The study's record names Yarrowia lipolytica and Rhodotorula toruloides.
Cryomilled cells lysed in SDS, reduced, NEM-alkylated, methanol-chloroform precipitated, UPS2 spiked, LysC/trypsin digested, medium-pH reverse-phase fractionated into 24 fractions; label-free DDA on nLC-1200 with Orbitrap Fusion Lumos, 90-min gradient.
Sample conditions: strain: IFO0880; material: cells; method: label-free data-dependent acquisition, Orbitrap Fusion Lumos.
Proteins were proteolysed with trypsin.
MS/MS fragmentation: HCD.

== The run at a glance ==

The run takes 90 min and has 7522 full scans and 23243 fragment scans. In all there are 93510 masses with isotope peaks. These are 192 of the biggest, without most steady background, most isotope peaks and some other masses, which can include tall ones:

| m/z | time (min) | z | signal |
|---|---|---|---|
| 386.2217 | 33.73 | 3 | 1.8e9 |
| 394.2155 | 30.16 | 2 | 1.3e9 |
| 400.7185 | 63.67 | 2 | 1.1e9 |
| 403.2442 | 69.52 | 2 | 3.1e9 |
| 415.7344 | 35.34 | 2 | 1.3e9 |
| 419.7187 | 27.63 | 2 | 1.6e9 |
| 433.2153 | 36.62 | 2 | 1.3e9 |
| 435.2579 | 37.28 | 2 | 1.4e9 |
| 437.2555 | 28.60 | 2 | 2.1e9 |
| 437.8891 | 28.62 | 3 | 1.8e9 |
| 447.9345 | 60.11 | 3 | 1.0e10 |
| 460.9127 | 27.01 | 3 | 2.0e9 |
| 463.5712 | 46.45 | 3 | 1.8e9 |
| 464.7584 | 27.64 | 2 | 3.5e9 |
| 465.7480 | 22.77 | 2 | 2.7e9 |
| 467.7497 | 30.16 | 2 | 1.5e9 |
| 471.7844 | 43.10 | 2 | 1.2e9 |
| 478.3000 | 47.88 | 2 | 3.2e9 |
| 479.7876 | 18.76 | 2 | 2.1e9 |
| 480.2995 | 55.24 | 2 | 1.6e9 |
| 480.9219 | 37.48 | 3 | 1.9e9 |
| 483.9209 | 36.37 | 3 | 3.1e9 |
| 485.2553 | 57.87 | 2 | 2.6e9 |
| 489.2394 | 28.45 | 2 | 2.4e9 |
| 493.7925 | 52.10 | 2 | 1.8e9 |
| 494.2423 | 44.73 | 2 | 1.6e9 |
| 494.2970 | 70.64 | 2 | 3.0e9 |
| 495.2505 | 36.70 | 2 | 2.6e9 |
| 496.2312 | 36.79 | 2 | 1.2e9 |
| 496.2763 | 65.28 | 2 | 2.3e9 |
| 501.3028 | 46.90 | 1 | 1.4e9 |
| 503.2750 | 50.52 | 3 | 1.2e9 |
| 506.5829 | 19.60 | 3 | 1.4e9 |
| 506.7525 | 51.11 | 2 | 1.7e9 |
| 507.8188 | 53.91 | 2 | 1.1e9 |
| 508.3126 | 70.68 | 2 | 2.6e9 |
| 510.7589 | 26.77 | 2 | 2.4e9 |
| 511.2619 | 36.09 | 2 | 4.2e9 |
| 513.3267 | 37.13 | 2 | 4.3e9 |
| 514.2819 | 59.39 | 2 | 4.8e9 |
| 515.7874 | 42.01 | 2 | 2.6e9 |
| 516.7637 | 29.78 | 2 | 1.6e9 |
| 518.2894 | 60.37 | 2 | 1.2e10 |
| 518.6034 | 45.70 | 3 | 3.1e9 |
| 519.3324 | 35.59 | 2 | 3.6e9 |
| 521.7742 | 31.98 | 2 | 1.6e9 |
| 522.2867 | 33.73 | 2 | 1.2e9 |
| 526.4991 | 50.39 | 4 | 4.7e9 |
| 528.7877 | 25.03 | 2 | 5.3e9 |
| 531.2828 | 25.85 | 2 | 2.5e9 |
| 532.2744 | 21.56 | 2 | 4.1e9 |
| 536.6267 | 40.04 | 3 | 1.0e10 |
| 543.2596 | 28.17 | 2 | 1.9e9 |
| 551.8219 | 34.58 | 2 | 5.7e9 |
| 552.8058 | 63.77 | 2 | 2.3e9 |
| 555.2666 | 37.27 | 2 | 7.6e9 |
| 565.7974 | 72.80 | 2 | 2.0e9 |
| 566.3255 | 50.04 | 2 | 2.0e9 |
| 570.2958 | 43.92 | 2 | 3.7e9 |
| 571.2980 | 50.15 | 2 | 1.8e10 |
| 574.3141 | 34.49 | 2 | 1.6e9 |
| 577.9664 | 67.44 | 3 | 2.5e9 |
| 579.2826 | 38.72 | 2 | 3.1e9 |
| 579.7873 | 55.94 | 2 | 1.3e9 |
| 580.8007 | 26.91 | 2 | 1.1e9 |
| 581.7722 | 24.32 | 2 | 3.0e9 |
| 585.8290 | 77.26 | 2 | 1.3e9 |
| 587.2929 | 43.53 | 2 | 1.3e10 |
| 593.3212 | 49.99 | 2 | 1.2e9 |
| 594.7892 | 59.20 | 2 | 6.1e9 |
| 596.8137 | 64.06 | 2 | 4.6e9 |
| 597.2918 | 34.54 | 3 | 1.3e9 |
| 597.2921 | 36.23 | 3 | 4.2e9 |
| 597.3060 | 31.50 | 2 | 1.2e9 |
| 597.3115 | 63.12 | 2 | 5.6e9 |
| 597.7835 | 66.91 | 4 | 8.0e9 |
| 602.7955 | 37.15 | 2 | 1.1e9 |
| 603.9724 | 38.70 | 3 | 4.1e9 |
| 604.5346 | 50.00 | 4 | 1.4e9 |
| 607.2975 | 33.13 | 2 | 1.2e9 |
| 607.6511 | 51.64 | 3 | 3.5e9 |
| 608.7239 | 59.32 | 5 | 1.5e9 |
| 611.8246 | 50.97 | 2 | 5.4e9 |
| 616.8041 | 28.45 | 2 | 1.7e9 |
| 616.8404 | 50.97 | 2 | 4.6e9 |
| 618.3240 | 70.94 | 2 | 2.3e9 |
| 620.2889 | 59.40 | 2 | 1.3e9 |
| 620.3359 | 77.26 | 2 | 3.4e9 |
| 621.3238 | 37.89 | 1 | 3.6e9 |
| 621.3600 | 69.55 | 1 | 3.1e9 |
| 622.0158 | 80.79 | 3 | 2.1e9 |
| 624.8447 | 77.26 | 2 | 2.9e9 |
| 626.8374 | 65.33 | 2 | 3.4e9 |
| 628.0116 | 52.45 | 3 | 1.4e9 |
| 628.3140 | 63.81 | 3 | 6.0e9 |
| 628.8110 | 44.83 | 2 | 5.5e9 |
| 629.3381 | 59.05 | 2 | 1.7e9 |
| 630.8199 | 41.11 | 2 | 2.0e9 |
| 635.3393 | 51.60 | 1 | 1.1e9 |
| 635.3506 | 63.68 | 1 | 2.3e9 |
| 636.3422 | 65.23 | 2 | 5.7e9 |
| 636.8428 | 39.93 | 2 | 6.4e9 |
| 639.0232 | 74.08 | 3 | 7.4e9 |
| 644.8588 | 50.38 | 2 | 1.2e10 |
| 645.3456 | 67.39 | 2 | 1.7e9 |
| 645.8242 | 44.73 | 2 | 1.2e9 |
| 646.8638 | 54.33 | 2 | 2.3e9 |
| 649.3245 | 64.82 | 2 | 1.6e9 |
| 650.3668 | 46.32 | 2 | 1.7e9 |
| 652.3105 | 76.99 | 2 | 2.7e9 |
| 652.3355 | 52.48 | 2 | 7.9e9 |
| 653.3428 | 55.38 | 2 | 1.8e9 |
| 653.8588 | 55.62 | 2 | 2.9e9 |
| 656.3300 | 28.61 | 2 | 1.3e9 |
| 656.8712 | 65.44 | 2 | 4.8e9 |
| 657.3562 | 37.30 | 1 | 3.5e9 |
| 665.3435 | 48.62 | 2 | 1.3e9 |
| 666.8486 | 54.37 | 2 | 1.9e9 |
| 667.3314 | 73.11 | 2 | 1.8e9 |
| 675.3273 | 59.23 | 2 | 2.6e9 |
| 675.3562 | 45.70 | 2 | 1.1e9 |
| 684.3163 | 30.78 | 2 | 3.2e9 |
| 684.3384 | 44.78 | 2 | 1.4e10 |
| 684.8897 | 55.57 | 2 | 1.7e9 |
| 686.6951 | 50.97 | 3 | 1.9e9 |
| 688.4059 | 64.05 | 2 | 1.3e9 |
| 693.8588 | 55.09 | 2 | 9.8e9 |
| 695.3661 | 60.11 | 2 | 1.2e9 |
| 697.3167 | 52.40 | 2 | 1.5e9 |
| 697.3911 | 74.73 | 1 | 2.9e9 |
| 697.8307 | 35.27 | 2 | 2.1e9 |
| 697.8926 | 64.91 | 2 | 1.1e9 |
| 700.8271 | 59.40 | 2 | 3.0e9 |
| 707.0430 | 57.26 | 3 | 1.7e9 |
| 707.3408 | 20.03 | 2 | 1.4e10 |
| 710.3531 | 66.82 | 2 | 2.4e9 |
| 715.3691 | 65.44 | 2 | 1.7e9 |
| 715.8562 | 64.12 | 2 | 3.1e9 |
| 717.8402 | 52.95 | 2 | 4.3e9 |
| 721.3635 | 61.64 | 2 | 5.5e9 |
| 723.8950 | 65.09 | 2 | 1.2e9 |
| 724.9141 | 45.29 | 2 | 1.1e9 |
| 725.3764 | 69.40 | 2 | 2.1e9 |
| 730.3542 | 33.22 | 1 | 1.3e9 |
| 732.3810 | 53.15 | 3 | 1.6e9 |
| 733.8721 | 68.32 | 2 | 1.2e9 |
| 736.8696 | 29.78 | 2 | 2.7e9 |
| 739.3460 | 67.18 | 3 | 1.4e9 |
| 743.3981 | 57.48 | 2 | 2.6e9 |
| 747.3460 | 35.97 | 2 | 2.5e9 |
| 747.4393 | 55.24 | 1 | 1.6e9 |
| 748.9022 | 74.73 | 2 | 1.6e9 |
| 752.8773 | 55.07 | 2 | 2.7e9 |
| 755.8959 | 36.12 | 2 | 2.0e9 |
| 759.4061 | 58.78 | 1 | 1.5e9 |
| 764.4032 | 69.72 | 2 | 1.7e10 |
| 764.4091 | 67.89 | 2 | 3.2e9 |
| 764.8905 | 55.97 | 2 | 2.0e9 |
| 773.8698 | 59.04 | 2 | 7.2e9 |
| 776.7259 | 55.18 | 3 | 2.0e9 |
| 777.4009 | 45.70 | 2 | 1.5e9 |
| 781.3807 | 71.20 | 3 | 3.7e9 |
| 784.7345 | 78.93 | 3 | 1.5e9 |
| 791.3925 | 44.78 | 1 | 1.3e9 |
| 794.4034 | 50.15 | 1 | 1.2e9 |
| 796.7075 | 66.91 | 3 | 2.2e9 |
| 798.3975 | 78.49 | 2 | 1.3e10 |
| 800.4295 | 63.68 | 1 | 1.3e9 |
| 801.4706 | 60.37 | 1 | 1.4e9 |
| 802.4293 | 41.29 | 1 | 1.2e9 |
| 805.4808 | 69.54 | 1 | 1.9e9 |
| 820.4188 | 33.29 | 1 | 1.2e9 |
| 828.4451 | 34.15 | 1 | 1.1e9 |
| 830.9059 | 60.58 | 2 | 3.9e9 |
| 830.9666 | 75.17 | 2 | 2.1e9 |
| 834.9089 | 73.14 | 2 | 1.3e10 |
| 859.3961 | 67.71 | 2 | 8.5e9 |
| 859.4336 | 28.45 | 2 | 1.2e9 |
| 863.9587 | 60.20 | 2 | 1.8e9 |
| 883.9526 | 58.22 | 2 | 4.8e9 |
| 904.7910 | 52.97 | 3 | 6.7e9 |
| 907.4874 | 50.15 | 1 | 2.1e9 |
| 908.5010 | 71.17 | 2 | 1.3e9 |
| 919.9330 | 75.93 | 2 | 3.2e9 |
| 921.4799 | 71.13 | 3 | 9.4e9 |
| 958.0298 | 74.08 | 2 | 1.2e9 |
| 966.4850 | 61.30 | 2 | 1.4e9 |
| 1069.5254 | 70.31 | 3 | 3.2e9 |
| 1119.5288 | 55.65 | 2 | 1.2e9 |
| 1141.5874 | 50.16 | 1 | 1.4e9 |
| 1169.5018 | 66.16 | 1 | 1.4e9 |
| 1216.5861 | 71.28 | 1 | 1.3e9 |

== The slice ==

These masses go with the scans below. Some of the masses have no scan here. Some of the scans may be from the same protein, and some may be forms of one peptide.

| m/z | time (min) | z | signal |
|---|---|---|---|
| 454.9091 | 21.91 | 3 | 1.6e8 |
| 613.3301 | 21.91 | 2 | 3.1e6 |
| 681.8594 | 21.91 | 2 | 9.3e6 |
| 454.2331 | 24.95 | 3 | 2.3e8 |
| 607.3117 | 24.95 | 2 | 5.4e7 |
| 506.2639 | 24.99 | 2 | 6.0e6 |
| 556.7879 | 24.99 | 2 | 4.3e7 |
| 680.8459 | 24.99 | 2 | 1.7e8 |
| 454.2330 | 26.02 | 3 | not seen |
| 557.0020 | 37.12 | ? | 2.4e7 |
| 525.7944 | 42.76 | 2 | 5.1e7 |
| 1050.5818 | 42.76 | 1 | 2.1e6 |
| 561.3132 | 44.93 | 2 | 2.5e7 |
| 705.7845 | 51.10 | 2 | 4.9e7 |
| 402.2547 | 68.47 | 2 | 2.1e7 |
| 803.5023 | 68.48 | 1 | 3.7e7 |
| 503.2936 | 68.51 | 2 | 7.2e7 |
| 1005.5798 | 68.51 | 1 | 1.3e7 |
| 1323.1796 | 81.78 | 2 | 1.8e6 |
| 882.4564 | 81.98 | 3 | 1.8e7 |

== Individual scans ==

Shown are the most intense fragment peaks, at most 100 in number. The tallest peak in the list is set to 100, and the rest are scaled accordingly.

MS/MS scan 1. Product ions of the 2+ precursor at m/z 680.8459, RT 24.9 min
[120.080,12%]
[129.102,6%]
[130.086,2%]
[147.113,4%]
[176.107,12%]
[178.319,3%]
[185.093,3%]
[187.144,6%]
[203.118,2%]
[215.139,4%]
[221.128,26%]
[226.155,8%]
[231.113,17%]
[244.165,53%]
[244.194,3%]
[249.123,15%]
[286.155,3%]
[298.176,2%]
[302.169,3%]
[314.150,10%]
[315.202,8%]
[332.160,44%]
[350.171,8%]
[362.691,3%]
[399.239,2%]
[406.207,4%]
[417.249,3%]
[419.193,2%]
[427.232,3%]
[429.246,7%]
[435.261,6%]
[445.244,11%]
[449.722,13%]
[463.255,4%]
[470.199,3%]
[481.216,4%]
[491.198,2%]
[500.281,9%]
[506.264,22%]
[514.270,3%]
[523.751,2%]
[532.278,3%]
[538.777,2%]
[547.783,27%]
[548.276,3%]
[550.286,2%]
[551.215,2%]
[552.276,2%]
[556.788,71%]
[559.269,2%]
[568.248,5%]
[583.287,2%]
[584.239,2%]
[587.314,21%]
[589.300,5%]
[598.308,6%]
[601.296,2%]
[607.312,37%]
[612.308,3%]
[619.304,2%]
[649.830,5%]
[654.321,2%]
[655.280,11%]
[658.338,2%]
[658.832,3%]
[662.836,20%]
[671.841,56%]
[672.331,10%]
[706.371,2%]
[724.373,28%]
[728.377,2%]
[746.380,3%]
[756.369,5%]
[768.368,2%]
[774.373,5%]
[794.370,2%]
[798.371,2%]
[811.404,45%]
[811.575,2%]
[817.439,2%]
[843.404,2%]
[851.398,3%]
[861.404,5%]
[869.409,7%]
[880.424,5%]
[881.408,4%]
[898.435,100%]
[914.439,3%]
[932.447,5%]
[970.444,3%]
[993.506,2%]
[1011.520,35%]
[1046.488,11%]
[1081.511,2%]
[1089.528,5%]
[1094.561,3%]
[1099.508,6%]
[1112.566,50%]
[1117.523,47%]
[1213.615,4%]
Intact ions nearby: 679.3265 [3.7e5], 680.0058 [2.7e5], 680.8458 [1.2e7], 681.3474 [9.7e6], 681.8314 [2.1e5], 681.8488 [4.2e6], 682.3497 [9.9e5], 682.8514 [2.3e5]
Matches:
  FTTLSSHSANAPK (confident)
From: BY PROTMAP: gi|472588598|gb|EMS26070.1| thioredoxin family protein [Rhodosporidium toruloides NP11] gi|647396387|emb|CDR38528.1| RHTO0S03e10506g1_1 [Rhodosporidium toruloides] (FGENESH: predicted gene_1.435, A0A0K3C4L5)
Peaks accounted for:
y1 147.113
y2 244.165
y3 315.202
y4 429.246
y5 500.281
y6 587.314
y7 724.373
y7^2+ 362.691
y8 811.404
y8^2+ 406.207
y9 898.435
y9^2+ 449.722
y10 1011.520
y10^2+ 506.264
y11 1112.566
y11^2+ 556.788
y12 1213.615
y12^2+ 607.312
b2 249.123
b3 350.171
b4 463.255
b5 550.286
b7 774.373
b8 861.404
b9 932.447
b10 1046.488
b10^2+ 523.751
b11 1117.523
b11^2+ 559.269
y1-H2O 129.102
y1-NH3 130.086
y2-H2O 226.155
y3-NH3 298.176
y9-H2O 880.424
y9-NH3 881.408
y10-H2O 993.506
y11-H2O 1094.561
y11-H2O^2+ 547.783
y11-NH3^2+ 548.276
y12-H2O^2+ 598.308
b2-H2O 231.113
b3-H2O 332.160
b4-H2O 445.244
b5-H2O 532.278
b6-H2O 619.304
b7-H2O 756.369
b8-H2O 843.404
b9-H2O 914.439
b11-H2O 1099.508
a2 221.128
a4 435.261
a7 746.380
a11 1089.528
parent-H2O^2+ 671.841
parent-NH3^2+ 672.331
internal TL-CO 187.144
internal TL 215.139
internal TLS 302.169
imm. F 120.080

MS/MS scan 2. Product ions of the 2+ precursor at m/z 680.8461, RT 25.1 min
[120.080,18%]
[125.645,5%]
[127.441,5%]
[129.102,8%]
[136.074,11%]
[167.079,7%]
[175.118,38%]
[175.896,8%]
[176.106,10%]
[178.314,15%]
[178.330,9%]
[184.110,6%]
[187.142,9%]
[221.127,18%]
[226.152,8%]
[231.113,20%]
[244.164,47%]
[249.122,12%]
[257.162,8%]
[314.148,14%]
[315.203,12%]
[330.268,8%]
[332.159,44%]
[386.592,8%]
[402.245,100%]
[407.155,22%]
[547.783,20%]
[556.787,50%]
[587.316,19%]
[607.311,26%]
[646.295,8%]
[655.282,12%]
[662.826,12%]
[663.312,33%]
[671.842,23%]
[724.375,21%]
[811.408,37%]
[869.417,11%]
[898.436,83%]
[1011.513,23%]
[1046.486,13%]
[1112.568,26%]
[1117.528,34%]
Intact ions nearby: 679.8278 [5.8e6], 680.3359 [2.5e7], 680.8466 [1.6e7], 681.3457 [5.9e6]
The same precursor as scan 1 and at about the same time. The peaks in common include that scan's y6, y7, y8, y9, y10, y11, y11^2+ and y12^2+.
Matches:
  FTTLSSHSANAPK (confident)
From: BY PROTMAP: gi|472588598|gb|EMS26070.1| thioredoxin family protein [Rhodosporidium toruloides NP11] gi|647396387|emb|CDR38528.1| RHTO0S03e10506g1_1 [Rhodosporidium toruloides] (FGENESH: predicted gene_1.435, A0A0K3C4L5)
Peaks accounted for:
y2 244.164
y3 315.203
y6 587.316
y7 724.375
y8 811.408
y9 898.436
y10 1011.513
y11 1112.568
y11^2+ 556.787
y12^2+ 607.311
b2 249.122
b10 1046.486
b11 1117.528
y1-H2O 129.102
y2-H2O 226.152
y11-H2O^2+ 547.783
b2-H2O 231.113
b3-H2O 332.159
a2 221.127
parent-H2O^2+ 671.842
imm. F 120.080

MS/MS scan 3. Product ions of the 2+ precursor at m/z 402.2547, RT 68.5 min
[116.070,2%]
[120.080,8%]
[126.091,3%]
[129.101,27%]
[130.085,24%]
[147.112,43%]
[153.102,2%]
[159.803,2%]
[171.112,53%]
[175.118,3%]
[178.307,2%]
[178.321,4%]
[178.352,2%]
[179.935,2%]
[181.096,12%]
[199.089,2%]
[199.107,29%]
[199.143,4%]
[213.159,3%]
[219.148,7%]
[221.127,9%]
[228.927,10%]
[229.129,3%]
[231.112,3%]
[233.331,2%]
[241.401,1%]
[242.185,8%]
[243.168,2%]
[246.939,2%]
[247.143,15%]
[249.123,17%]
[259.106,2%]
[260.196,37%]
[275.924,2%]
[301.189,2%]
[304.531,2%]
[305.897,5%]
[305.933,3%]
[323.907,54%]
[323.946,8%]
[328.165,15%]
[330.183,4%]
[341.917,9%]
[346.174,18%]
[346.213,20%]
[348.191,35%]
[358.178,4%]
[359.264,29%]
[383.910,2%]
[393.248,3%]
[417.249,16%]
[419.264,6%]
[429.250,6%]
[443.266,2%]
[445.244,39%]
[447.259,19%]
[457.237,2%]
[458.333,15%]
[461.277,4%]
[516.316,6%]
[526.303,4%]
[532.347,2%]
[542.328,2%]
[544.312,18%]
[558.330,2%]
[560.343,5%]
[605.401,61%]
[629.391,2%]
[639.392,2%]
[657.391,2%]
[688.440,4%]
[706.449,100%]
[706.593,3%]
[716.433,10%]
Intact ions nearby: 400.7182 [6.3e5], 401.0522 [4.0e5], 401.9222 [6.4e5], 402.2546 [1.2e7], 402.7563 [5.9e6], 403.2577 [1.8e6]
Matches:
  PTFVVLK (confident)
From: BY PROTMAP: gi|472588598|gb|EMS26070.1| thioredoxin family protein [Rhodosporidium toruloides NP11] gi|647396387|emb|CDR38528.1| RHTO0S03e10506g1_1 [Rhodosporidium toruloides] (FGENESH: predicted gene_1.435, A0A0K3C4L5)
Peaks accounted for:
y1 147.112
y2 260.196
y3 359.264
y4 458.333
y5 605.401
y6 706.449
b2 199.107
b3 346.174
b4 445.244
b5 544.312
b6 657.391
y1-H2O 129.101
y1-NH3 130.085
y2-H2O 242.185
y2-NH3 243.168
y6-H2O 688.440
b2-H2O 181.096
b3-H2O 328.165
b5-H2O 526.303
b6-H2O 639.392
a2 171.112
a4 417.249
a5 516.316
parent-H2O^2+ 393.248
internal VV 199.143
internal VL 213.159
internal FV-CO 219.148
internal TF-CO 221.127
internal TF-H2O 231.112
internal FV 247.143
internal TF 249.123
internal TFV-H2O 330.183
internal FVV 346.213
internal TFV 348.191
internal TFVV 447.259
imm. F 120.080

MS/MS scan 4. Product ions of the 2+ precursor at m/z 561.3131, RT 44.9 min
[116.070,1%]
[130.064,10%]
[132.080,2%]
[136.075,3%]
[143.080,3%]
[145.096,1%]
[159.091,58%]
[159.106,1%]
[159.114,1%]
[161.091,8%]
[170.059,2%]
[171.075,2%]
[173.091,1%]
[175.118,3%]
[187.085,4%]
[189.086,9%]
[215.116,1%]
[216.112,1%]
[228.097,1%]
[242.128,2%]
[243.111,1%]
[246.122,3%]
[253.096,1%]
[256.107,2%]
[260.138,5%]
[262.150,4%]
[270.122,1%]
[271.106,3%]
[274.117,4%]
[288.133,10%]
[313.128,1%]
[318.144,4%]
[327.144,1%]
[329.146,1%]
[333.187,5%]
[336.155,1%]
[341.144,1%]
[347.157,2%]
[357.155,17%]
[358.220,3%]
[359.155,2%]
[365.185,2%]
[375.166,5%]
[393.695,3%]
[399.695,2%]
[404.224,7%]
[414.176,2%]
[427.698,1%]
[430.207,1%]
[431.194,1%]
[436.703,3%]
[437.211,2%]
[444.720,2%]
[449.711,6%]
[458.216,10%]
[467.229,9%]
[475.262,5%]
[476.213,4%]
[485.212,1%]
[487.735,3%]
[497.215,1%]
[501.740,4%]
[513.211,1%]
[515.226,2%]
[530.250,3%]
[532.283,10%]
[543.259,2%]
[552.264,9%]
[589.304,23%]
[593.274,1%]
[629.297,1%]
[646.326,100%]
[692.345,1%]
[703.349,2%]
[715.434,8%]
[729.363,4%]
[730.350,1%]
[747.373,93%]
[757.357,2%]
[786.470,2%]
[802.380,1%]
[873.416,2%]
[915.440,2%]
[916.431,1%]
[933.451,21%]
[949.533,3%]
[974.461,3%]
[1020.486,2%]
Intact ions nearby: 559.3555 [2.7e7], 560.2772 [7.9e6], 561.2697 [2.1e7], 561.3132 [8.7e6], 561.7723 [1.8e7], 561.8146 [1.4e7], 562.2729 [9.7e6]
Matches: unassigned

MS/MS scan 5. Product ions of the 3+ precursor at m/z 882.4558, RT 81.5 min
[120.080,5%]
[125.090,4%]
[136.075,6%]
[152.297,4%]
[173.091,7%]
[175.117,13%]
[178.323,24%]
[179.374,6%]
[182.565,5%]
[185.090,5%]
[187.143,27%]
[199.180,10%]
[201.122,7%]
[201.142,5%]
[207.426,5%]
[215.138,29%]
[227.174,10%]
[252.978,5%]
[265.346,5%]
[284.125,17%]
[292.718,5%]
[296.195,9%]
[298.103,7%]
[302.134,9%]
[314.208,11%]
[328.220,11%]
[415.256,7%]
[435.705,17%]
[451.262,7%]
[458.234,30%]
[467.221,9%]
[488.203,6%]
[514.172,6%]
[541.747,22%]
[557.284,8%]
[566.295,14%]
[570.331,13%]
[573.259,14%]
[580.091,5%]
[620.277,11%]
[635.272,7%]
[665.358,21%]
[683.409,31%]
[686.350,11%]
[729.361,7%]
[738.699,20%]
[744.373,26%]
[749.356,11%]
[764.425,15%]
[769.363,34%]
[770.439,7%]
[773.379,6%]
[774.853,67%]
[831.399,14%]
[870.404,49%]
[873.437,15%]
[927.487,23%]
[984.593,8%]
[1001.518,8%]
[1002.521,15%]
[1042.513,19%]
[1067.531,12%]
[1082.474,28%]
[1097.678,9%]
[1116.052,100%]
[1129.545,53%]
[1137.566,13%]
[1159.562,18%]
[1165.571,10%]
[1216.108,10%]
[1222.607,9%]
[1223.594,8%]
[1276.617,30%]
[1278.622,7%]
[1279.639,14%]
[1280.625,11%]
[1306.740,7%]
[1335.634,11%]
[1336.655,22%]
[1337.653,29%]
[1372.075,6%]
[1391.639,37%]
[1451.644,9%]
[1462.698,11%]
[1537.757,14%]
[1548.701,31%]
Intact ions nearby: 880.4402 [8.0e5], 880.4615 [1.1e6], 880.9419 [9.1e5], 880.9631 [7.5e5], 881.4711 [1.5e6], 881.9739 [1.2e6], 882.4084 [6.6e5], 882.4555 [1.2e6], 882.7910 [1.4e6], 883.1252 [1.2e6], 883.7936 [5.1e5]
Matches:
  TLLSPPYLVLPPSANPDPTDASSHR (probable)
From: Enoyl reductase (ER) domain-containing protein (AAT19DRAFT_16436, A0A2T0A3C5)
Peaks accounted for:
y1 175.117
y5 557.284
y8 870.404
y8^2+ 435.705
y10 1082.474
y10^2+ 541.747
y14 1451.644
y15 1548.701
y15^2+ 774.853
y16^2+ 831.399
y20^2+ 1067.531
y21^2+ 1116.052
y22^2+ 1159.562
y22^3+ 773.379
y23^2+ 1216.108
b2 215.138
b3 328.220
b4 415.256
b9 984.593
b10 1097.678
a2 187.143
internal PPSAN 467.221
internal PPYLV 570.331
internal PPYLVL 683.409
imm. Y 136.075
Apparently also in the isolation window: ILSLGGGYTTILDPEGR [z=2] - b2 227.174, b3 314.208, y4 458.234, y5 573.259, y9 1001.518, y12 1278.622

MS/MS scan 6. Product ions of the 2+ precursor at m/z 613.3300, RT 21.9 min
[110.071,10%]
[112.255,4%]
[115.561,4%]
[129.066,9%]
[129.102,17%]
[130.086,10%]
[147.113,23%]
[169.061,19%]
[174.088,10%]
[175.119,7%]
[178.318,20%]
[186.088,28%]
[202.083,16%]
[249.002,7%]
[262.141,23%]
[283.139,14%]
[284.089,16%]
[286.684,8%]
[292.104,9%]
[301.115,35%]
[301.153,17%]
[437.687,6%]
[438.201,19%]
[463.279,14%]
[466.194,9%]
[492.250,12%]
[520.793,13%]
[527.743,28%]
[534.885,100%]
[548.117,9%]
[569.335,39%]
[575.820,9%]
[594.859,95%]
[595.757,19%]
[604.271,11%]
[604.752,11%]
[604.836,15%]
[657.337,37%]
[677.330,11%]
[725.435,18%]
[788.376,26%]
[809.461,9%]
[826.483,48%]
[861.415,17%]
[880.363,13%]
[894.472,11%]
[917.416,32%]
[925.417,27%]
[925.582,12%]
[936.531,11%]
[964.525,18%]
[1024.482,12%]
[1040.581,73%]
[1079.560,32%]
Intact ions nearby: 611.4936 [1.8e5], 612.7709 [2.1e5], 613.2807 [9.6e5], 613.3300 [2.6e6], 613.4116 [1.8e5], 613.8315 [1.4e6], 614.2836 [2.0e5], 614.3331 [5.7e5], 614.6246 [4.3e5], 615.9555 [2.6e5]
Matches:
  GQDVTRPPLDK (confident)
From: Alpha beta-hydrolase (FGENESH: predicted gene_15.183, A0A0K3CUT2)
Peaks accounted for:
y1 147.113
y2 262.141
y5 569.335
y6 725.435
y7 826.483
y8^2+ 463.279
y9 1040.581
y9^2+ 520.793
b2 186.088
b3 301.115
b6 657.337
b9 964.525
b10 1079.560
y1-H2O 129.102
y1-NH3 130.086
y7-NH3 809.461
y10-H2O^2+ 575.820
b2-NH3 169.061
b3-NH3 284.089
a9 936.531

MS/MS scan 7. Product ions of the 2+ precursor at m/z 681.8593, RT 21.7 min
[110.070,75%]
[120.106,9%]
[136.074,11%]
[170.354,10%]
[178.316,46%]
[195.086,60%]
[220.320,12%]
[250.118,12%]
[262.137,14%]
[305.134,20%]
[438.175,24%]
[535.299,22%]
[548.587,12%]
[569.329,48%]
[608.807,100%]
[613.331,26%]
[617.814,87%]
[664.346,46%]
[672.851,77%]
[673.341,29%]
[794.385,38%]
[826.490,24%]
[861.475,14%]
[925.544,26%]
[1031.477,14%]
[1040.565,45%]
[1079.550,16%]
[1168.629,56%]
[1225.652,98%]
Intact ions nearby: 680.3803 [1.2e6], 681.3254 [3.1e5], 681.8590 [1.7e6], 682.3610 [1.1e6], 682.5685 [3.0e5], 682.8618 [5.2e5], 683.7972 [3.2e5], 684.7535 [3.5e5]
Relative to scan 6, the neutral mass is about 137.06 Da heavier. The two peak together, so the shorter may have broken off the longer in the ion source. Shared peaks include that scan's y2, y5, y7 and y9. Shifted by that mass: scan 6's b3 to 438.175 (b4 here), b6 to 794.385 (b7 here).
Matches:
  HGQDVTRPPLDK (confident)
From: Alpha beta-hydrolase (FGENESH: predicted gene_15.183, A0A0K3CUT2)
Peaks accounted for:
y2 262.137
y5 569.329
y7 826.490
y8 925.544
y9 1040.565
y10 1168.629
y11 1225.652
y11^2+ 613.331
b2 195.086
b4 438.175
b7 794.385
b11^2+ 608.807
b3-H2O 305.134
parent-H2O^2+ 672.851
parent-NH3^2+ 673.341
imm. H 110.070

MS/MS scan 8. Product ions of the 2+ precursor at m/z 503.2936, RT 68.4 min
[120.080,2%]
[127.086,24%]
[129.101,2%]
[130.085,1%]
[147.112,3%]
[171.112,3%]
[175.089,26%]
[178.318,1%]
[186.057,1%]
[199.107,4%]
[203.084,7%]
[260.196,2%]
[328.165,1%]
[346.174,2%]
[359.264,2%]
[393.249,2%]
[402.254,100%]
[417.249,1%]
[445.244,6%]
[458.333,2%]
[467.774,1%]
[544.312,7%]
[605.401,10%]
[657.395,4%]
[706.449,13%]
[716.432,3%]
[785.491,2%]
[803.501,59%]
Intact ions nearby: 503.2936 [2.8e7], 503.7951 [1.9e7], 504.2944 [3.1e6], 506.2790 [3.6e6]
Compared with scan 3, the neutral mass is about 202.08 Da heavier. Recurring here: that scan's y1, y2, y3, y4, y5 and y6.
Matches:
  AMPTFVVLK (confident)
From: BY PROTMAP: gi|472588598|gb|EMS26070.1| thioredoxin family protein [Rhodosporidium toruloides NP11] gi|647396387|emb|CDR38528.1| RHTO0S03e10506g1_1 [Rhodosporidium toruloides] (FGENESH: predicted gene_1.435, A0A0K3C4L5)
Peaks accounted for:
y1 147.112
y2 260.196
y3 359.264
y4 458.333
y5 605.401
y6 706.449
y7 803.501
y7^2+ 402.254
y8^2+ 467.774
b2 203.084
y1-H2O 129.101
y1-NH3 130.085
y7-H2O 785.491
y7-H2O^2+ 393.249
a2 175.089
internal PT-CO 171.112
internal PT 199.107
internal PTF-H2O 328.165
internal PTF 346.174
internal PTFV 445.244
internal PTFVV 544.312
internal PTFVVL 657.395
imm. F 120.080

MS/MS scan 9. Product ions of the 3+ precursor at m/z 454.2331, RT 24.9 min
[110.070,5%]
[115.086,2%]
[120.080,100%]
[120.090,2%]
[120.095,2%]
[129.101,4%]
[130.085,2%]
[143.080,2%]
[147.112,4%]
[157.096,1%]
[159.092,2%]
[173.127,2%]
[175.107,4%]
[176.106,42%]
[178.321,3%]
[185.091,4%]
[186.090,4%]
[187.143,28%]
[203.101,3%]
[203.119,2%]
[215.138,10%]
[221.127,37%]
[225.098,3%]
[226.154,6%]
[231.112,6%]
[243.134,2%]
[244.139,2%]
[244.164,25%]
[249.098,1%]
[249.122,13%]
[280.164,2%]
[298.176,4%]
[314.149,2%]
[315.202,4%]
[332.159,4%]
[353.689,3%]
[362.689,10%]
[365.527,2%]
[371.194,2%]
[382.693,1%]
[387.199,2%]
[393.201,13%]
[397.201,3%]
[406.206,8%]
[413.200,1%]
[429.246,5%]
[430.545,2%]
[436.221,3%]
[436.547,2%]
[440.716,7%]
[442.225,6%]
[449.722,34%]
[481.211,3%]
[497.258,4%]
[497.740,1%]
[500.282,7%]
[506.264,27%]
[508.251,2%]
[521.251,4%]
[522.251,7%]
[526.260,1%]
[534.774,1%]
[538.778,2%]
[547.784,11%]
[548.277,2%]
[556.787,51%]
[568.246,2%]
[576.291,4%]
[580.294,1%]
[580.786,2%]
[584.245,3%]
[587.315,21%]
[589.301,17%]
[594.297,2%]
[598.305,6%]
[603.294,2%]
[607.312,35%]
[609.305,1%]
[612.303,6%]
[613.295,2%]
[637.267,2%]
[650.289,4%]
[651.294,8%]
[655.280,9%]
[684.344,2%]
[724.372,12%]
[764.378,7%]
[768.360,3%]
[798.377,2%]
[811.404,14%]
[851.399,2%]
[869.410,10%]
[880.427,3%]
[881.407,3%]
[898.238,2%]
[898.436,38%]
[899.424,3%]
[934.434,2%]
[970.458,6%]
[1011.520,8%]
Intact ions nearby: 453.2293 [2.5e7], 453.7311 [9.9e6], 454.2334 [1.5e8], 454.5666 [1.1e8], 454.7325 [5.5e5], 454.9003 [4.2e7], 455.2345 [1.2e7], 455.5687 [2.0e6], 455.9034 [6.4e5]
Same neutral mass as scan 2, in a different charge state and at about the same time. The peaks in common include that scan's y3, y6, y7, y8, y9, y10, y11^2+ and y12^2+.
Matches:
  FTTLSSHSANAPK (confident)
From: BY PROTMAP: gi|472588598|gb|EMS26070.1| thioredoxin family protein [Rhodosporidium toruloides NP11] gi|647396387|emb|CDR38528.1| RHTO0S03e10506g1_1 [Rhodosporidium toruloides] (FGENESH: predicted gene_1.435, A0A0K3C4L5)
Peaks accounted for:
y1 147.112
y2 244.164
y3 315.202
y4 429.246
y5 500.282
y6 587.315
y7 724.372
y7^2+ 362.689
y8 811.404
y8^2+ 406.206
y9 898.436
y9^2+ 449.722
y10 1011.520
y10^2+ 506.264
y11^2+ 556.787
y12^2+ 607.312
b2 249.122
y1-H2O 129.101
y1-NH3 130.085
y2-H2O 226.154
y3-NH3 298.176
y7-H2O^2+ 353.689
y8-H2O^2+ 397.201
y9-H2O 880.427
y9-NH3 881.407
y9-H2O^2+ 440.716
y10-H2O^2+ 497.258
y11-H2O^2+ 547.784
y11-NH3^2+ 548.277
y12-H2O^2+ 598.305
b2-H2O 231.112
b3-H2O 332.159
a2 221.127
internal TT-CO 175.107
internal TT-H2O 185.091
internal TL-CO 187.143
internal TT 203.101
internal TL 215.138
internal SH 225.098
imm. H 110.070
imm. F 120.080

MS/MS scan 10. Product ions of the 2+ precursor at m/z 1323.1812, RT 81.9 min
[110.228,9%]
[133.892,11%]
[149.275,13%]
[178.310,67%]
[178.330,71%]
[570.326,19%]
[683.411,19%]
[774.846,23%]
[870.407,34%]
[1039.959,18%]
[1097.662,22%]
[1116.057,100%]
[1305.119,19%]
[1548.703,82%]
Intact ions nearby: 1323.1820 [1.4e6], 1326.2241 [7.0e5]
The same neutral mass as scan 5, in a different charge state and at about the same time. The peaks in common include scan 5's b10, y8, y15 and y21^2+.
Matches:
  TLLSPPYLVLPPSANPDPTDASSHR (possible)
From: Enoyl reductase (ER) domain-containing protein (AAT19DRAFT_16436, A0A2T0A3C5), if the peptide is right
Peaks accounted for:
y8 870.407
y15 1548.703
y21^2+ 1116.057
b10 1097.662
internal PPYLV 570.326
internal PPYLVL 683.411

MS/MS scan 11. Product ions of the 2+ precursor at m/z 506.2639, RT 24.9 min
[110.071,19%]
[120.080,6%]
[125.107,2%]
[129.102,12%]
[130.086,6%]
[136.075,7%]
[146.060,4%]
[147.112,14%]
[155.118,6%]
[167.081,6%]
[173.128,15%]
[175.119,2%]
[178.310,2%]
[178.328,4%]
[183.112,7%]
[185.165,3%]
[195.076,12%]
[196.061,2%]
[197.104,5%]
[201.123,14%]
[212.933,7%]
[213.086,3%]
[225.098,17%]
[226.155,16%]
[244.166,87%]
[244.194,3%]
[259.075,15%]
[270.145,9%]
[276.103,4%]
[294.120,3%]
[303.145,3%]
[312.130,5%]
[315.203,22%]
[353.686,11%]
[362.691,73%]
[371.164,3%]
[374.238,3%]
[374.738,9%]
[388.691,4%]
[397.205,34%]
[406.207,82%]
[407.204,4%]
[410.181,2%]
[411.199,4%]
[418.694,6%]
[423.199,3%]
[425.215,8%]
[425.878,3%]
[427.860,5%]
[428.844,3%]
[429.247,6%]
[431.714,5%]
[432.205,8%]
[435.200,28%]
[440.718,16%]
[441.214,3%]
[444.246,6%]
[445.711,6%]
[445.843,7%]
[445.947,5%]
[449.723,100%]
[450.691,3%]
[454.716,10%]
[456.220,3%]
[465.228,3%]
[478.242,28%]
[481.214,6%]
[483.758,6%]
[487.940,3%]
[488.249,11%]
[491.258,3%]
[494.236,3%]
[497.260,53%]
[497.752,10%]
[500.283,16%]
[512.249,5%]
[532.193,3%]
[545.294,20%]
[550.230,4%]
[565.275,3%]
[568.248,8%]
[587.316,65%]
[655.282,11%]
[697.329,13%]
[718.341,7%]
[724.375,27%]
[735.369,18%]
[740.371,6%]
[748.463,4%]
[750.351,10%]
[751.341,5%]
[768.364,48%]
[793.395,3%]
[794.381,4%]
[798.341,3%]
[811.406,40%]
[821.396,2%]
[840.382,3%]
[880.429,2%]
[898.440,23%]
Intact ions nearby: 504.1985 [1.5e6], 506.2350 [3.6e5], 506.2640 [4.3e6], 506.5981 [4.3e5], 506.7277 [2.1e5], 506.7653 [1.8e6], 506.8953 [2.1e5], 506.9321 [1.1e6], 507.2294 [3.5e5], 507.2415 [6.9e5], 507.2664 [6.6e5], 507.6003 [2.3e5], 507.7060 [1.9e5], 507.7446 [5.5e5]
Relative to scan 1, this peptide measures about 349.16 Da lighter. The two peak together, so the shorter may have broken off the longer in the ion source. Recurring here: that scan's y5, y6, y7, y7^2+, y8, y8^2+, y9 and y9^2+. Shifted by that mass: that scan's b5 to 201.123 (b2 here), b7 to 425.215 (b4 here), b8 to 512.249 (b5 here), b10 to 697.329 (b7 here), b11 to 768.364 (b8 here).
Matches:
  LSSHSANAPK (confident)
From: BY PROTMAP: gi|472588598|gb|EMS26070.1| thioredoxin family protein [Rhodosporidium toruloides NP11] gi|647396387|emb|CDR38528.1| RHTO0S03e10506g1_1 [Rhodosporidium toruloides] (FGENESH: predicted gene_1.435, A0A0K3C4L5)
Peaks accounted for:
y1 147.112
y2 244.166
y3 315.203
y4 429.247
y5 500.283
y6 587.316
y7 724.375
y7^2+ 362.691
y8 811.406
y8^2+ 406.207
y9 898.440
y9^2+ 449.723
b2 201.123
b4 425.215
b5 512.249
b7 697.329
b8 768.364
y1-H2O 129.102
y1-NH3 130.086
y2-H2O 226.155
y7-H2O^2+ 353.686
y8-H2O 793.395
y8-NH3 794.381
y8-H2O^2+ 397.205
y9-H2O 880.429
y9-H2O^2+ 440.718
y9-NH3^2+ 441.214
b2-H2O 183.112
b3-H2O 270.145
b4-H2O 407.204
b5-H2O 494.236
b6-H2O 565.275
b8-H2O 750.351
b8-NH3 751.341
a2 173.128
a8 740.371
parent-H2O^2+ 497.260
parent-NH3^2+ 497.752
internal SH-CO 197.104
internal SH 225.098
internal SSH-H2O 294.120
internal SSH 312.130
internal HSAN 410.181
imm. H 110.071

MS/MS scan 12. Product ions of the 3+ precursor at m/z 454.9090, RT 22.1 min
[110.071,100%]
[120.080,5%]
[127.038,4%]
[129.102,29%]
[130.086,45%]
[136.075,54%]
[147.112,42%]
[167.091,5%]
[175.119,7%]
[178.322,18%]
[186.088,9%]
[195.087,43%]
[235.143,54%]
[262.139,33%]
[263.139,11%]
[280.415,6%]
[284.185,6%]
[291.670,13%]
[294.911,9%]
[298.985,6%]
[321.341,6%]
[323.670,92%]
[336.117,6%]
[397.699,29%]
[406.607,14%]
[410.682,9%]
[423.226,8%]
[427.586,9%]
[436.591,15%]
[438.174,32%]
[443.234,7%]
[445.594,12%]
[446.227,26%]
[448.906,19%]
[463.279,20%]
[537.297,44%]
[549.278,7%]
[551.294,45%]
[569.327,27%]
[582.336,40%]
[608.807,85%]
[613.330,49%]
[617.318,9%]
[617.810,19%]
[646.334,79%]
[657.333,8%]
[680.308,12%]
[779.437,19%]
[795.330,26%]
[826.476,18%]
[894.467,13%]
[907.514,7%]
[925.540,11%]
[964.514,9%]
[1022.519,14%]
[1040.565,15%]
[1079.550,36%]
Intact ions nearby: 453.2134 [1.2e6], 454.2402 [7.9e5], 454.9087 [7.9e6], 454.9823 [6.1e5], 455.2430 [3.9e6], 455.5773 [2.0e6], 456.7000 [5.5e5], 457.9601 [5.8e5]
The same neutral mass as scan 7, in a different charge state and at about the same time. The peaks in common include scan 7's b4, b11^2+, y2, y5, y7, y8, y9 and y11^2+.
Matches:
  HGQDVTRPPLDK (confident)
From: Alpha beta-hydrolase (FGENESH: predicted gene_15.183, A0A0K3CUT2)
Peaks accounted for:
y1 147.112
y2 262.139
y5 569.327
y7 826.476
y8 925.540
y8^2+ 463.279
y9 1040.565
y11^2+ 613.330
b2 195.087
b4 438.174
b7^2+ 397.699
b8^2+ 446.227
b10^2+ 551.294
b11^2+ 608.807
y1-H2O 129.102
y1-NH3 130.086
a2 167.091
parent-H2O^3+ 448.906
internal GQ 186.088
internal PPLD 423.226
imm. H 110.071

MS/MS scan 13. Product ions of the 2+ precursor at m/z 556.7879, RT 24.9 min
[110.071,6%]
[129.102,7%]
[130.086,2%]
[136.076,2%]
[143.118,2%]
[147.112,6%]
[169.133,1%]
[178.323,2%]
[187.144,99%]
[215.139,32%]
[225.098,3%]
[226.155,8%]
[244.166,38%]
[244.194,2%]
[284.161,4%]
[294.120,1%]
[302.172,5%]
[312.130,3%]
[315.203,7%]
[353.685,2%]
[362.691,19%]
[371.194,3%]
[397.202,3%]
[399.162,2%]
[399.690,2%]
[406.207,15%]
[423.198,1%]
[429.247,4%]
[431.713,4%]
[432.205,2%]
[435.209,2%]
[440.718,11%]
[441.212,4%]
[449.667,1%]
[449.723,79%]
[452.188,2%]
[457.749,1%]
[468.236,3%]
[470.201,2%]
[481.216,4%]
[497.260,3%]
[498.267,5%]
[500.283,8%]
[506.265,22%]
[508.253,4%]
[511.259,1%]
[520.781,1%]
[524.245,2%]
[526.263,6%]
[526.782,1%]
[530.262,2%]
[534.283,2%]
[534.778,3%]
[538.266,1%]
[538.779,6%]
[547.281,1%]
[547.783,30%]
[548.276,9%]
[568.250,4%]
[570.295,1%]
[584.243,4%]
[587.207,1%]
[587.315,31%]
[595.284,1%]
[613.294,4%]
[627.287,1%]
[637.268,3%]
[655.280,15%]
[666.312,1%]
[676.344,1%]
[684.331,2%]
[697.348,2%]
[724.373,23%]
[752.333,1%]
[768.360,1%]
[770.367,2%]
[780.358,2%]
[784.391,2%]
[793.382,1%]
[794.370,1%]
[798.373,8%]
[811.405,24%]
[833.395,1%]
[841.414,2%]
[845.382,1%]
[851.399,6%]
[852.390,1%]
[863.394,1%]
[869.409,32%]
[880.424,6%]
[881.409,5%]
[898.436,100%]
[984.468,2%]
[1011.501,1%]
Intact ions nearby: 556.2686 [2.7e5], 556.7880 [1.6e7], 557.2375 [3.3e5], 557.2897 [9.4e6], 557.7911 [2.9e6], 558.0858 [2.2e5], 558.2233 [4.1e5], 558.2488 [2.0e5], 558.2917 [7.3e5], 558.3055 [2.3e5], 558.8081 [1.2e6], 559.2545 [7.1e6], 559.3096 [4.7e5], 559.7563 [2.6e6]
Relative to scan 11, the neutral mass is about 101.05 Da heavier. The two peak together, so the shorter may have broken off the longer in the ion source. The peaks in common include that scan's y5, y6, y7, y7^2+, y8, y8^2+, y9 and y9^2+. Shifted by that mass: scan 11's b2 to 302.172 (b3 here), b4 to 526.263 (b5 here), b5 to 613.294 (b6 here), b7 to 798.373 (b8 here), b8 to 869.409 (b9 here).
Matches:
  TLSSHSANAPK (confident)
From: BY PROTMAP: gi|472588598|gb|EMS26070.1| thioredoxin family protein [Rhodosporidium toruloides NP11] gi|647396387|emb|CDR38528.1| RHTO0S03e10506g1_1 [Rhodosporidium toruloides] (FGENESH: predicted gene_1.435, A0A0K3C4L5)
Peaks accounted for:
y1 147.112
y2 244.166
y3 315.203
y4 429.247
y5 500.283
y6 587.315
y7 724.373
y7^2+ 362.691
y8 811.405
y8^2+ 406.207
y9 898.436
y9^2+ 449.723
y10^2+ 506.265
b2 215.139
b3 302.172
b5 526.263
b6 613.294
b7 684.331
b8 798.373
b8^2+ 399.690
b9 869.409
b9^2+ 435.209
y1-H2O 129.102
y1-NH3 130.086
y2-H2O 226.155
y7-H2O^2+ 353.685
y8-H2O^2+ 397.202
y9-H2O 880.424
y9-NH3 881.409
y9-H2O^2+ 440.718
y9-NH3^2+ 441.212
y10-H2O^2+ 497.260
b3-H2O 284.161
b4-H2O 371.194
b5-H2O 508.253
b6-H2O 595.284
b8-H2O 780.358
b9-H2O 851.399
b9-NH3 852.390
a2 187.144
a5 498.267
a9 841.414
parent-H2O^2+ 547.783
parent-NH3^2+ 548.276
internal SH 225.098
internal SSH-H2O 294.120
internal SSH 312.130
internal SSHS 399.162
imm. H 110.071

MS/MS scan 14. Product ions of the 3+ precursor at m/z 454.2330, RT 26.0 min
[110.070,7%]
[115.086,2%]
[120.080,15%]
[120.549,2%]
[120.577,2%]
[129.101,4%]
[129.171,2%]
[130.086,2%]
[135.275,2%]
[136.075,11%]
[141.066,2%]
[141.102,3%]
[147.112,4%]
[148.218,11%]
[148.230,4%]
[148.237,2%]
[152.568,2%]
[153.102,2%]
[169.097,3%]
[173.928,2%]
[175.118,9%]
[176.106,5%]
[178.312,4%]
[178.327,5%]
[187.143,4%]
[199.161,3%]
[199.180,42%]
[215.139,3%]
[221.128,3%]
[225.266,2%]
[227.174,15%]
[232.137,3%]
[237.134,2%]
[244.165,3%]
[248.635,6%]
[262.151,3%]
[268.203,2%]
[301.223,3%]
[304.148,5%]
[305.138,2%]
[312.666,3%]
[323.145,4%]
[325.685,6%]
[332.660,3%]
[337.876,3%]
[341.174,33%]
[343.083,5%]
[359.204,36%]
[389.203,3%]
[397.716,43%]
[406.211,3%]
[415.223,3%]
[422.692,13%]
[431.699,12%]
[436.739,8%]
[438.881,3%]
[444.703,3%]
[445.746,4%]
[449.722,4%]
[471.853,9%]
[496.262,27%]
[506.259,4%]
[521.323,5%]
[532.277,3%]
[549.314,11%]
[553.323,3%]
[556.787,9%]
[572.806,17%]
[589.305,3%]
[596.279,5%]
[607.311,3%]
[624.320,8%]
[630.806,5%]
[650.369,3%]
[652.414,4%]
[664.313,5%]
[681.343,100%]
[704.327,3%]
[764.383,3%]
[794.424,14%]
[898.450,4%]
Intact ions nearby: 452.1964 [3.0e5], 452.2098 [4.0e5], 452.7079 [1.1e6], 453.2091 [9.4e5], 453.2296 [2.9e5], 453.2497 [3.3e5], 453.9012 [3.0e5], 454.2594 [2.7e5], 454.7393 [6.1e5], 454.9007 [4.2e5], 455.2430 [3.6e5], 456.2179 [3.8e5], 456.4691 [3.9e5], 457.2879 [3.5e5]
The same neutral mass as scan 1, in a different charge state. Recurring here: scan 1's y1, y2, y8^2+, y9, y9^2+, y10^2+, y11^2+ and y12^2+.
Matches:
  FTTLSSHSANAPK (probable)
From: BY PROTMAP: gi|472588598|gb|EMS26070.1| thioredoxin family protein [Rhodosporidium toruloides NP11] gi|647396387|emb|CDR38528.1| RHTO0S03e10506g1_1 [Rhodosporidium toruloides] (FGENESH: predicted gene_1.435, A0A0K3C4L5)
Peaks accounted for:
y1 147.112
y2 244.165
y8^2+ 406.211
y9 898.450
y9^2+ 449.722
y10^2+ 506.259
y11^2+ 556.787
y12^2+ 607.311
y1-H2O 129.101
y1-NH3 130.086
b5-H2O 532.277
a2 221.128
imm. H 110.070
imm. F 120.080

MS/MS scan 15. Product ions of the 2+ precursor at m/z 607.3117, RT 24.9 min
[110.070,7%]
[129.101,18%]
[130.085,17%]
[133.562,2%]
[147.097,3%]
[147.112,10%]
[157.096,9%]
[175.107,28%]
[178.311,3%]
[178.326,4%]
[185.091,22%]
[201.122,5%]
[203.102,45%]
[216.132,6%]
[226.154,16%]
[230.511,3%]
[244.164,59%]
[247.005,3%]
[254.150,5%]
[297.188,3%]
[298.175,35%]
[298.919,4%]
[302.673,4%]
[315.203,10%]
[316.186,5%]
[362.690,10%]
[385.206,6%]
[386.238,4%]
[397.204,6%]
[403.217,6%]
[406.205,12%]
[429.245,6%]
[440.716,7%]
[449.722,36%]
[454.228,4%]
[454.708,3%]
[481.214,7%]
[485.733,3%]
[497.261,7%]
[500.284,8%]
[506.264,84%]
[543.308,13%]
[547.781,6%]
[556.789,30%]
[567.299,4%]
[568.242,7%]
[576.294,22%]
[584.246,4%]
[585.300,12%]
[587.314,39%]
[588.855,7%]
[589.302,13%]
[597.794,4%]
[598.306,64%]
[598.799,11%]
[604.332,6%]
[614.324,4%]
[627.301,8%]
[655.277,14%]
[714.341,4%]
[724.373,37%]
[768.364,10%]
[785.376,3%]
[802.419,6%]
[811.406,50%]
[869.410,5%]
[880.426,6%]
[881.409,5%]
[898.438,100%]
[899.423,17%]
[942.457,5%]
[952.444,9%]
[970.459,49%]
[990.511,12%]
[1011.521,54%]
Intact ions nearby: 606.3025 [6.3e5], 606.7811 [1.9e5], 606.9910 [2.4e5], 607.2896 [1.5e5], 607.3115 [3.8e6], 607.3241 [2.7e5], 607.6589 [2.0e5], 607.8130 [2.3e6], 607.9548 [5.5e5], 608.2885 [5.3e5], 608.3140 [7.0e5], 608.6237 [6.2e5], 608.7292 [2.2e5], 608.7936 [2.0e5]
Relative to scan 13, this peptide measures about 101.05 Da heavier. Shared peaks include scan 13's y6, y7, y7^2+, y8, y8^2+, y9, y9^2+ and y10^2+. Shifted by that mass: scan 13's b2 to 316.186 (b3 here), b3 to 403.217 (b4 here), b6 to 714.341 (b7 here), b7 to 785.376 (b8 here), b8 to 899.423 (b9 here).
Matches:
  TTLSSHSANAPK (confident)
From: BY PROTMAP: gi|472588598|gb|EMS26070.1| thioredoxin family protein [Rhodosporidium toruloides NP11] gi|647396387|emb|CDR38528.1| RHTO0S03e10506g1_1 [Rhodosporidium toruloides] (FGENESH: predicted gene_1.435, A0A0K3C4L5)
Peaks accounted for:
y1 147.112
y2 244.164
y3 315.203
y4 429.245
y5 500.284
y6 587.314
y7 724.373
y7^2+ 362.690
y8 811.406
y8^2+ 406.205
y9 898.438
y9^2+ 449.722
y10 1011.521
y10^2+ 506.264
y11^2+ 556.789
b2 203.102
b3 316.186
b4 403.217
b7 714.341
b8 785.376
b9 899.423
b10 970.459
b10^2+ 485.733
y1-H2O 129.101
y1-NH3 130.085
y2-H2O 226.154
y8-H2O^2+ 397.204
y9-H2O 880.426
y9-H2O^2+ 440.716
y10-H2O^2+ 497.261
y11-H2O^2+ 547.781
b2-H2O 185.091
b3-H2O 298.175
b4-H2O 385.206
b9-H2O 881.409
b10-H2O 952.444
a2 175.107
a10 942.457
parent-H2O^2+ 598.306
parent-NH3^2+ 598.799
internal LS 201.122
imm. H 110.070

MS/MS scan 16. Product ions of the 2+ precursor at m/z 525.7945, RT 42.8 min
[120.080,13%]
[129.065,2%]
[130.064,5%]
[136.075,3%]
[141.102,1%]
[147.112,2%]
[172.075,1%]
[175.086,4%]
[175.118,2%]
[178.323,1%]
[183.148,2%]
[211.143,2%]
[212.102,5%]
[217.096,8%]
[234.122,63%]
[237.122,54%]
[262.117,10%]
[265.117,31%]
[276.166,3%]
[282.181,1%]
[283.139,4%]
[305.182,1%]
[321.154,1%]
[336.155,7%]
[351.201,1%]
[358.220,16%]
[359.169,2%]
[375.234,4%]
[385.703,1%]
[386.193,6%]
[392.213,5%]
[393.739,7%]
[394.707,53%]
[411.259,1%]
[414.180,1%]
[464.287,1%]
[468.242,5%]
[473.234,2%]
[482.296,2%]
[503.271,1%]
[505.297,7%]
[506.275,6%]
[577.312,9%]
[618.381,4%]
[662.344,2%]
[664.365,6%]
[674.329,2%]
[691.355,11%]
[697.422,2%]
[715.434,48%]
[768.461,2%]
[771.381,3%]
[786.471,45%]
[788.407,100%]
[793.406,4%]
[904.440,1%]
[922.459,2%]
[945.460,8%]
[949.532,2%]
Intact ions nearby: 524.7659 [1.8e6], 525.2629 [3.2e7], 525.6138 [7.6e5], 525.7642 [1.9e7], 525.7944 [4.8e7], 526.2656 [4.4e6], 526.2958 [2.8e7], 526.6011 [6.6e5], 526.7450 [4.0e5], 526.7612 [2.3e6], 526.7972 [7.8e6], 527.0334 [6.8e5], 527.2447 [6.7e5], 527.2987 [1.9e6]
Matches:
  TYAPIISASK (confident)
From: Tubulin alpha chain (FGENESH: predicted gene_11.138, A0A0K3CRK8)
Peaks accounted for:
y1 147.112
y3 305.182
y4 392.213
y5 505.297
y6 618.381
y7 715.434
y7^2+ 358.220
y8 786.471
y8^2+ 393.739
y9 949.532
b2 265.117
b3 336.155
y7-H2O 697.422
y8-H2O 768.461
a2 237.122
internal API 282.181
internal PIIS 411.259
internal PIISA 482.296
imm. Y 136.075

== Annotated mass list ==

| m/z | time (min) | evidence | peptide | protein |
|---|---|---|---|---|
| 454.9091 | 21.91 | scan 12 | HGQDVTRPPLDK | Alpha beta-hydrolase (A0A0K3CUT2) |
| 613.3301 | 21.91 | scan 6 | GQDVTRPPLDK | Alpha beta-hydrolase (A0A0K3CUT2) |
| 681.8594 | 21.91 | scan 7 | HGQDVTRPPLDK | Alpha beta-hydrolase (A0A0K3CUT2) |
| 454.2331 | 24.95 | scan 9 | FTTLSSHSANAPK | BY PROTMAP: gi|472588598|gb|EMS26070.1| thioredoxin family protein [Rhodosporidium toruloides NP11] gi|647396387|emb|CDR38528.1| RHTO0S03e10506g1_1 [Rhodosporidium toruloides] (A0A0K3C4L5) |
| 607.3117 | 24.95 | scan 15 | TTLSSHSANAPK | BY PROTMAP: gi|472588598|gb|EMS26070.1| thioredoxin family protein [Rhodosporidium toruloides NP11] gi|647396387|emb|CDR38528.1| RHTO0S03e10506g1_1 [Rhodosporidium toruloides] (A0A0K3C4L5) |
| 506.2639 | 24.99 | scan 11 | LSSHSANAPK | BY PROTMAP: gi|472588598|gb|EMS26070.1| thioredoxin family protein [Rhodosporidium toruloides NP11] gi|647396387|emb|CDR38528.1| RHTO0S03e10506g1_1 [Rhodosporidium toruloides] (A0A0K3C4L5) |
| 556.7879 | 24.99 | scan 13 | TLSSHSANAPK | BY PROTMAP: gi|472588598|gb|EMS26070.1| thioredoxin family protein [Rhodosporidium toruloides NP11] gi|647396387|emb|CDR38528.1| RHTO0S03e10506g1_1 [Rhodosporidium toruloides] (A0A0K3C4L5) |
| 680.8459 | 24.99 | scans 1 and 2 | FTTLSSHSANAPK | BY PROTMAP: gi|472588598|gb|EMS26070.1| thioredoxin family protein [Rhodosporidium toruloides NP11] gi|647396387|emb|CDR38528.1| RHTO0S03e10506g1_1 [Rhodosporidium toruloides] (A0A0K3C4L5) |
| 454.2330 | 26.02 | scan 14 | FTTLSSHSANAPK | BY PROTMAP: gi|472588598|gb|EMS26070.1| thioredoxin family protein [Rhodosporidium toruloides NP11] gi|647396387|emb|CDR38528.1| RHTO0S03e10506g1_1 [Rhodosporidium toruloides] (A0A0K3C4L5) |
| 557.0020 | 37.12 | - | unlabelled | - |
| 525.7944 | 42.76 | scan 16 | TYAPIISASK | Tubulin alpha chain (A0A0K3CRK8) |
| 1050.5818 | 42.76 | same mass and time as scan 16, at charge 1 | TYAPIISASK | Tubulin alpha chain (A0A0K3CRK8) |
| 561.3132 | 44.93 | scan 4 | unlabelled | - |
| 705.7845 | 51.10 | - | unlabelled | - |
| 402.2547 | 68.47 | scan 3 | PTFVVLK | BY PROTMAP: gi|472588598|gb|EMS26070.1| thioredoxin family protein [Rhodosporidium toruloides NP11] gi|647396387|emb|CDR38528.1| RHTO0S03e10506g1_1 [Rhodosporidium toruloides] (A0A0K3C4L5) |
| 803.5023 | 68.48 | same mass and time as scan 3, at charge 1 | PTFVVLK | BY PROTMAP: gi|472588598|gb|EMS26070.1| thioredoxin family protein [Rhodosporidium toruloides NP11] gi|647396387|emb|CDR38528.1| RHTO0S03e10506g1_1 [Rhodosporidium toruloides] (A0A0K3C4L5) |
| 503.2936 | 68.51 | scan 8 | AMPTFVVLK | BY PROTMAP: gi|472588598|gb|EMS26070.1| thioredoxin family protein [Rhodosporidium toruloides NP11] gi|647396387|emb|CDR38528.1| RHTO0S03e10506g1_1 [Rhodosporidium toruloides] (A0A0K3C4L5) |
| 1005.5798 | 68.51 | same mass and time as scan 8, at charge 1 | AMPTFVVLK | BY PROTMAP: gi|472588598|gb|EMS26070.1| thioredoxin family protein [Rhodosporidium toruloides NP11] gi|647396387|emb|CDR38528.1| RHTO0S03e10506g1_1 [Rhodosporidium toruloides] (A0A0K3C4L5) |
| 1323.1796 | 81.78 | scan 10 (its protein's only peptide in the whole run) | TLLSPPYLVLPPSANPDPTDASSHR (uncertain) | Enoyl reductase (ER) domain-containing protein (A0A2T0A3C5), if the peptide is right (rests on one peptide) |
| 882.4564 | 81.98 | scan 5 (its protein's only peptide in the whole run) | TLLSPPYLVLPPSANPDPTDASSHR | Enoyl reductase (ER) domain-containing protein (A0A2T0A3C5) (rests on one peptide) |

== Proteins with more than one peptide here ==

- Scans 1, 2, 3, 8, 9, 11, 13, 14 and 15: 6 peptides of BY PROTMAP: gi|472588598|gb|EMS26070.1| thioredoxin family protein [Rhodosporidium toruloides NP11] gi|647396387|emb|CDR38528.1| RHTO0S03e10506g1_1 [Rhodosporidium toruloides] (FGENESH: predicted gene_1.435, A0A0K3C4L5). These scans cover residues 74-82 and 188-200 of its 291 residues.
- Scans 6, 7 and 12: 2 peptides of Alpha beta-hydrolase (FGENESH: predicted gene_15.183, A0A0K3CUT2). These scans cover residues 102-113 of its 246 residues.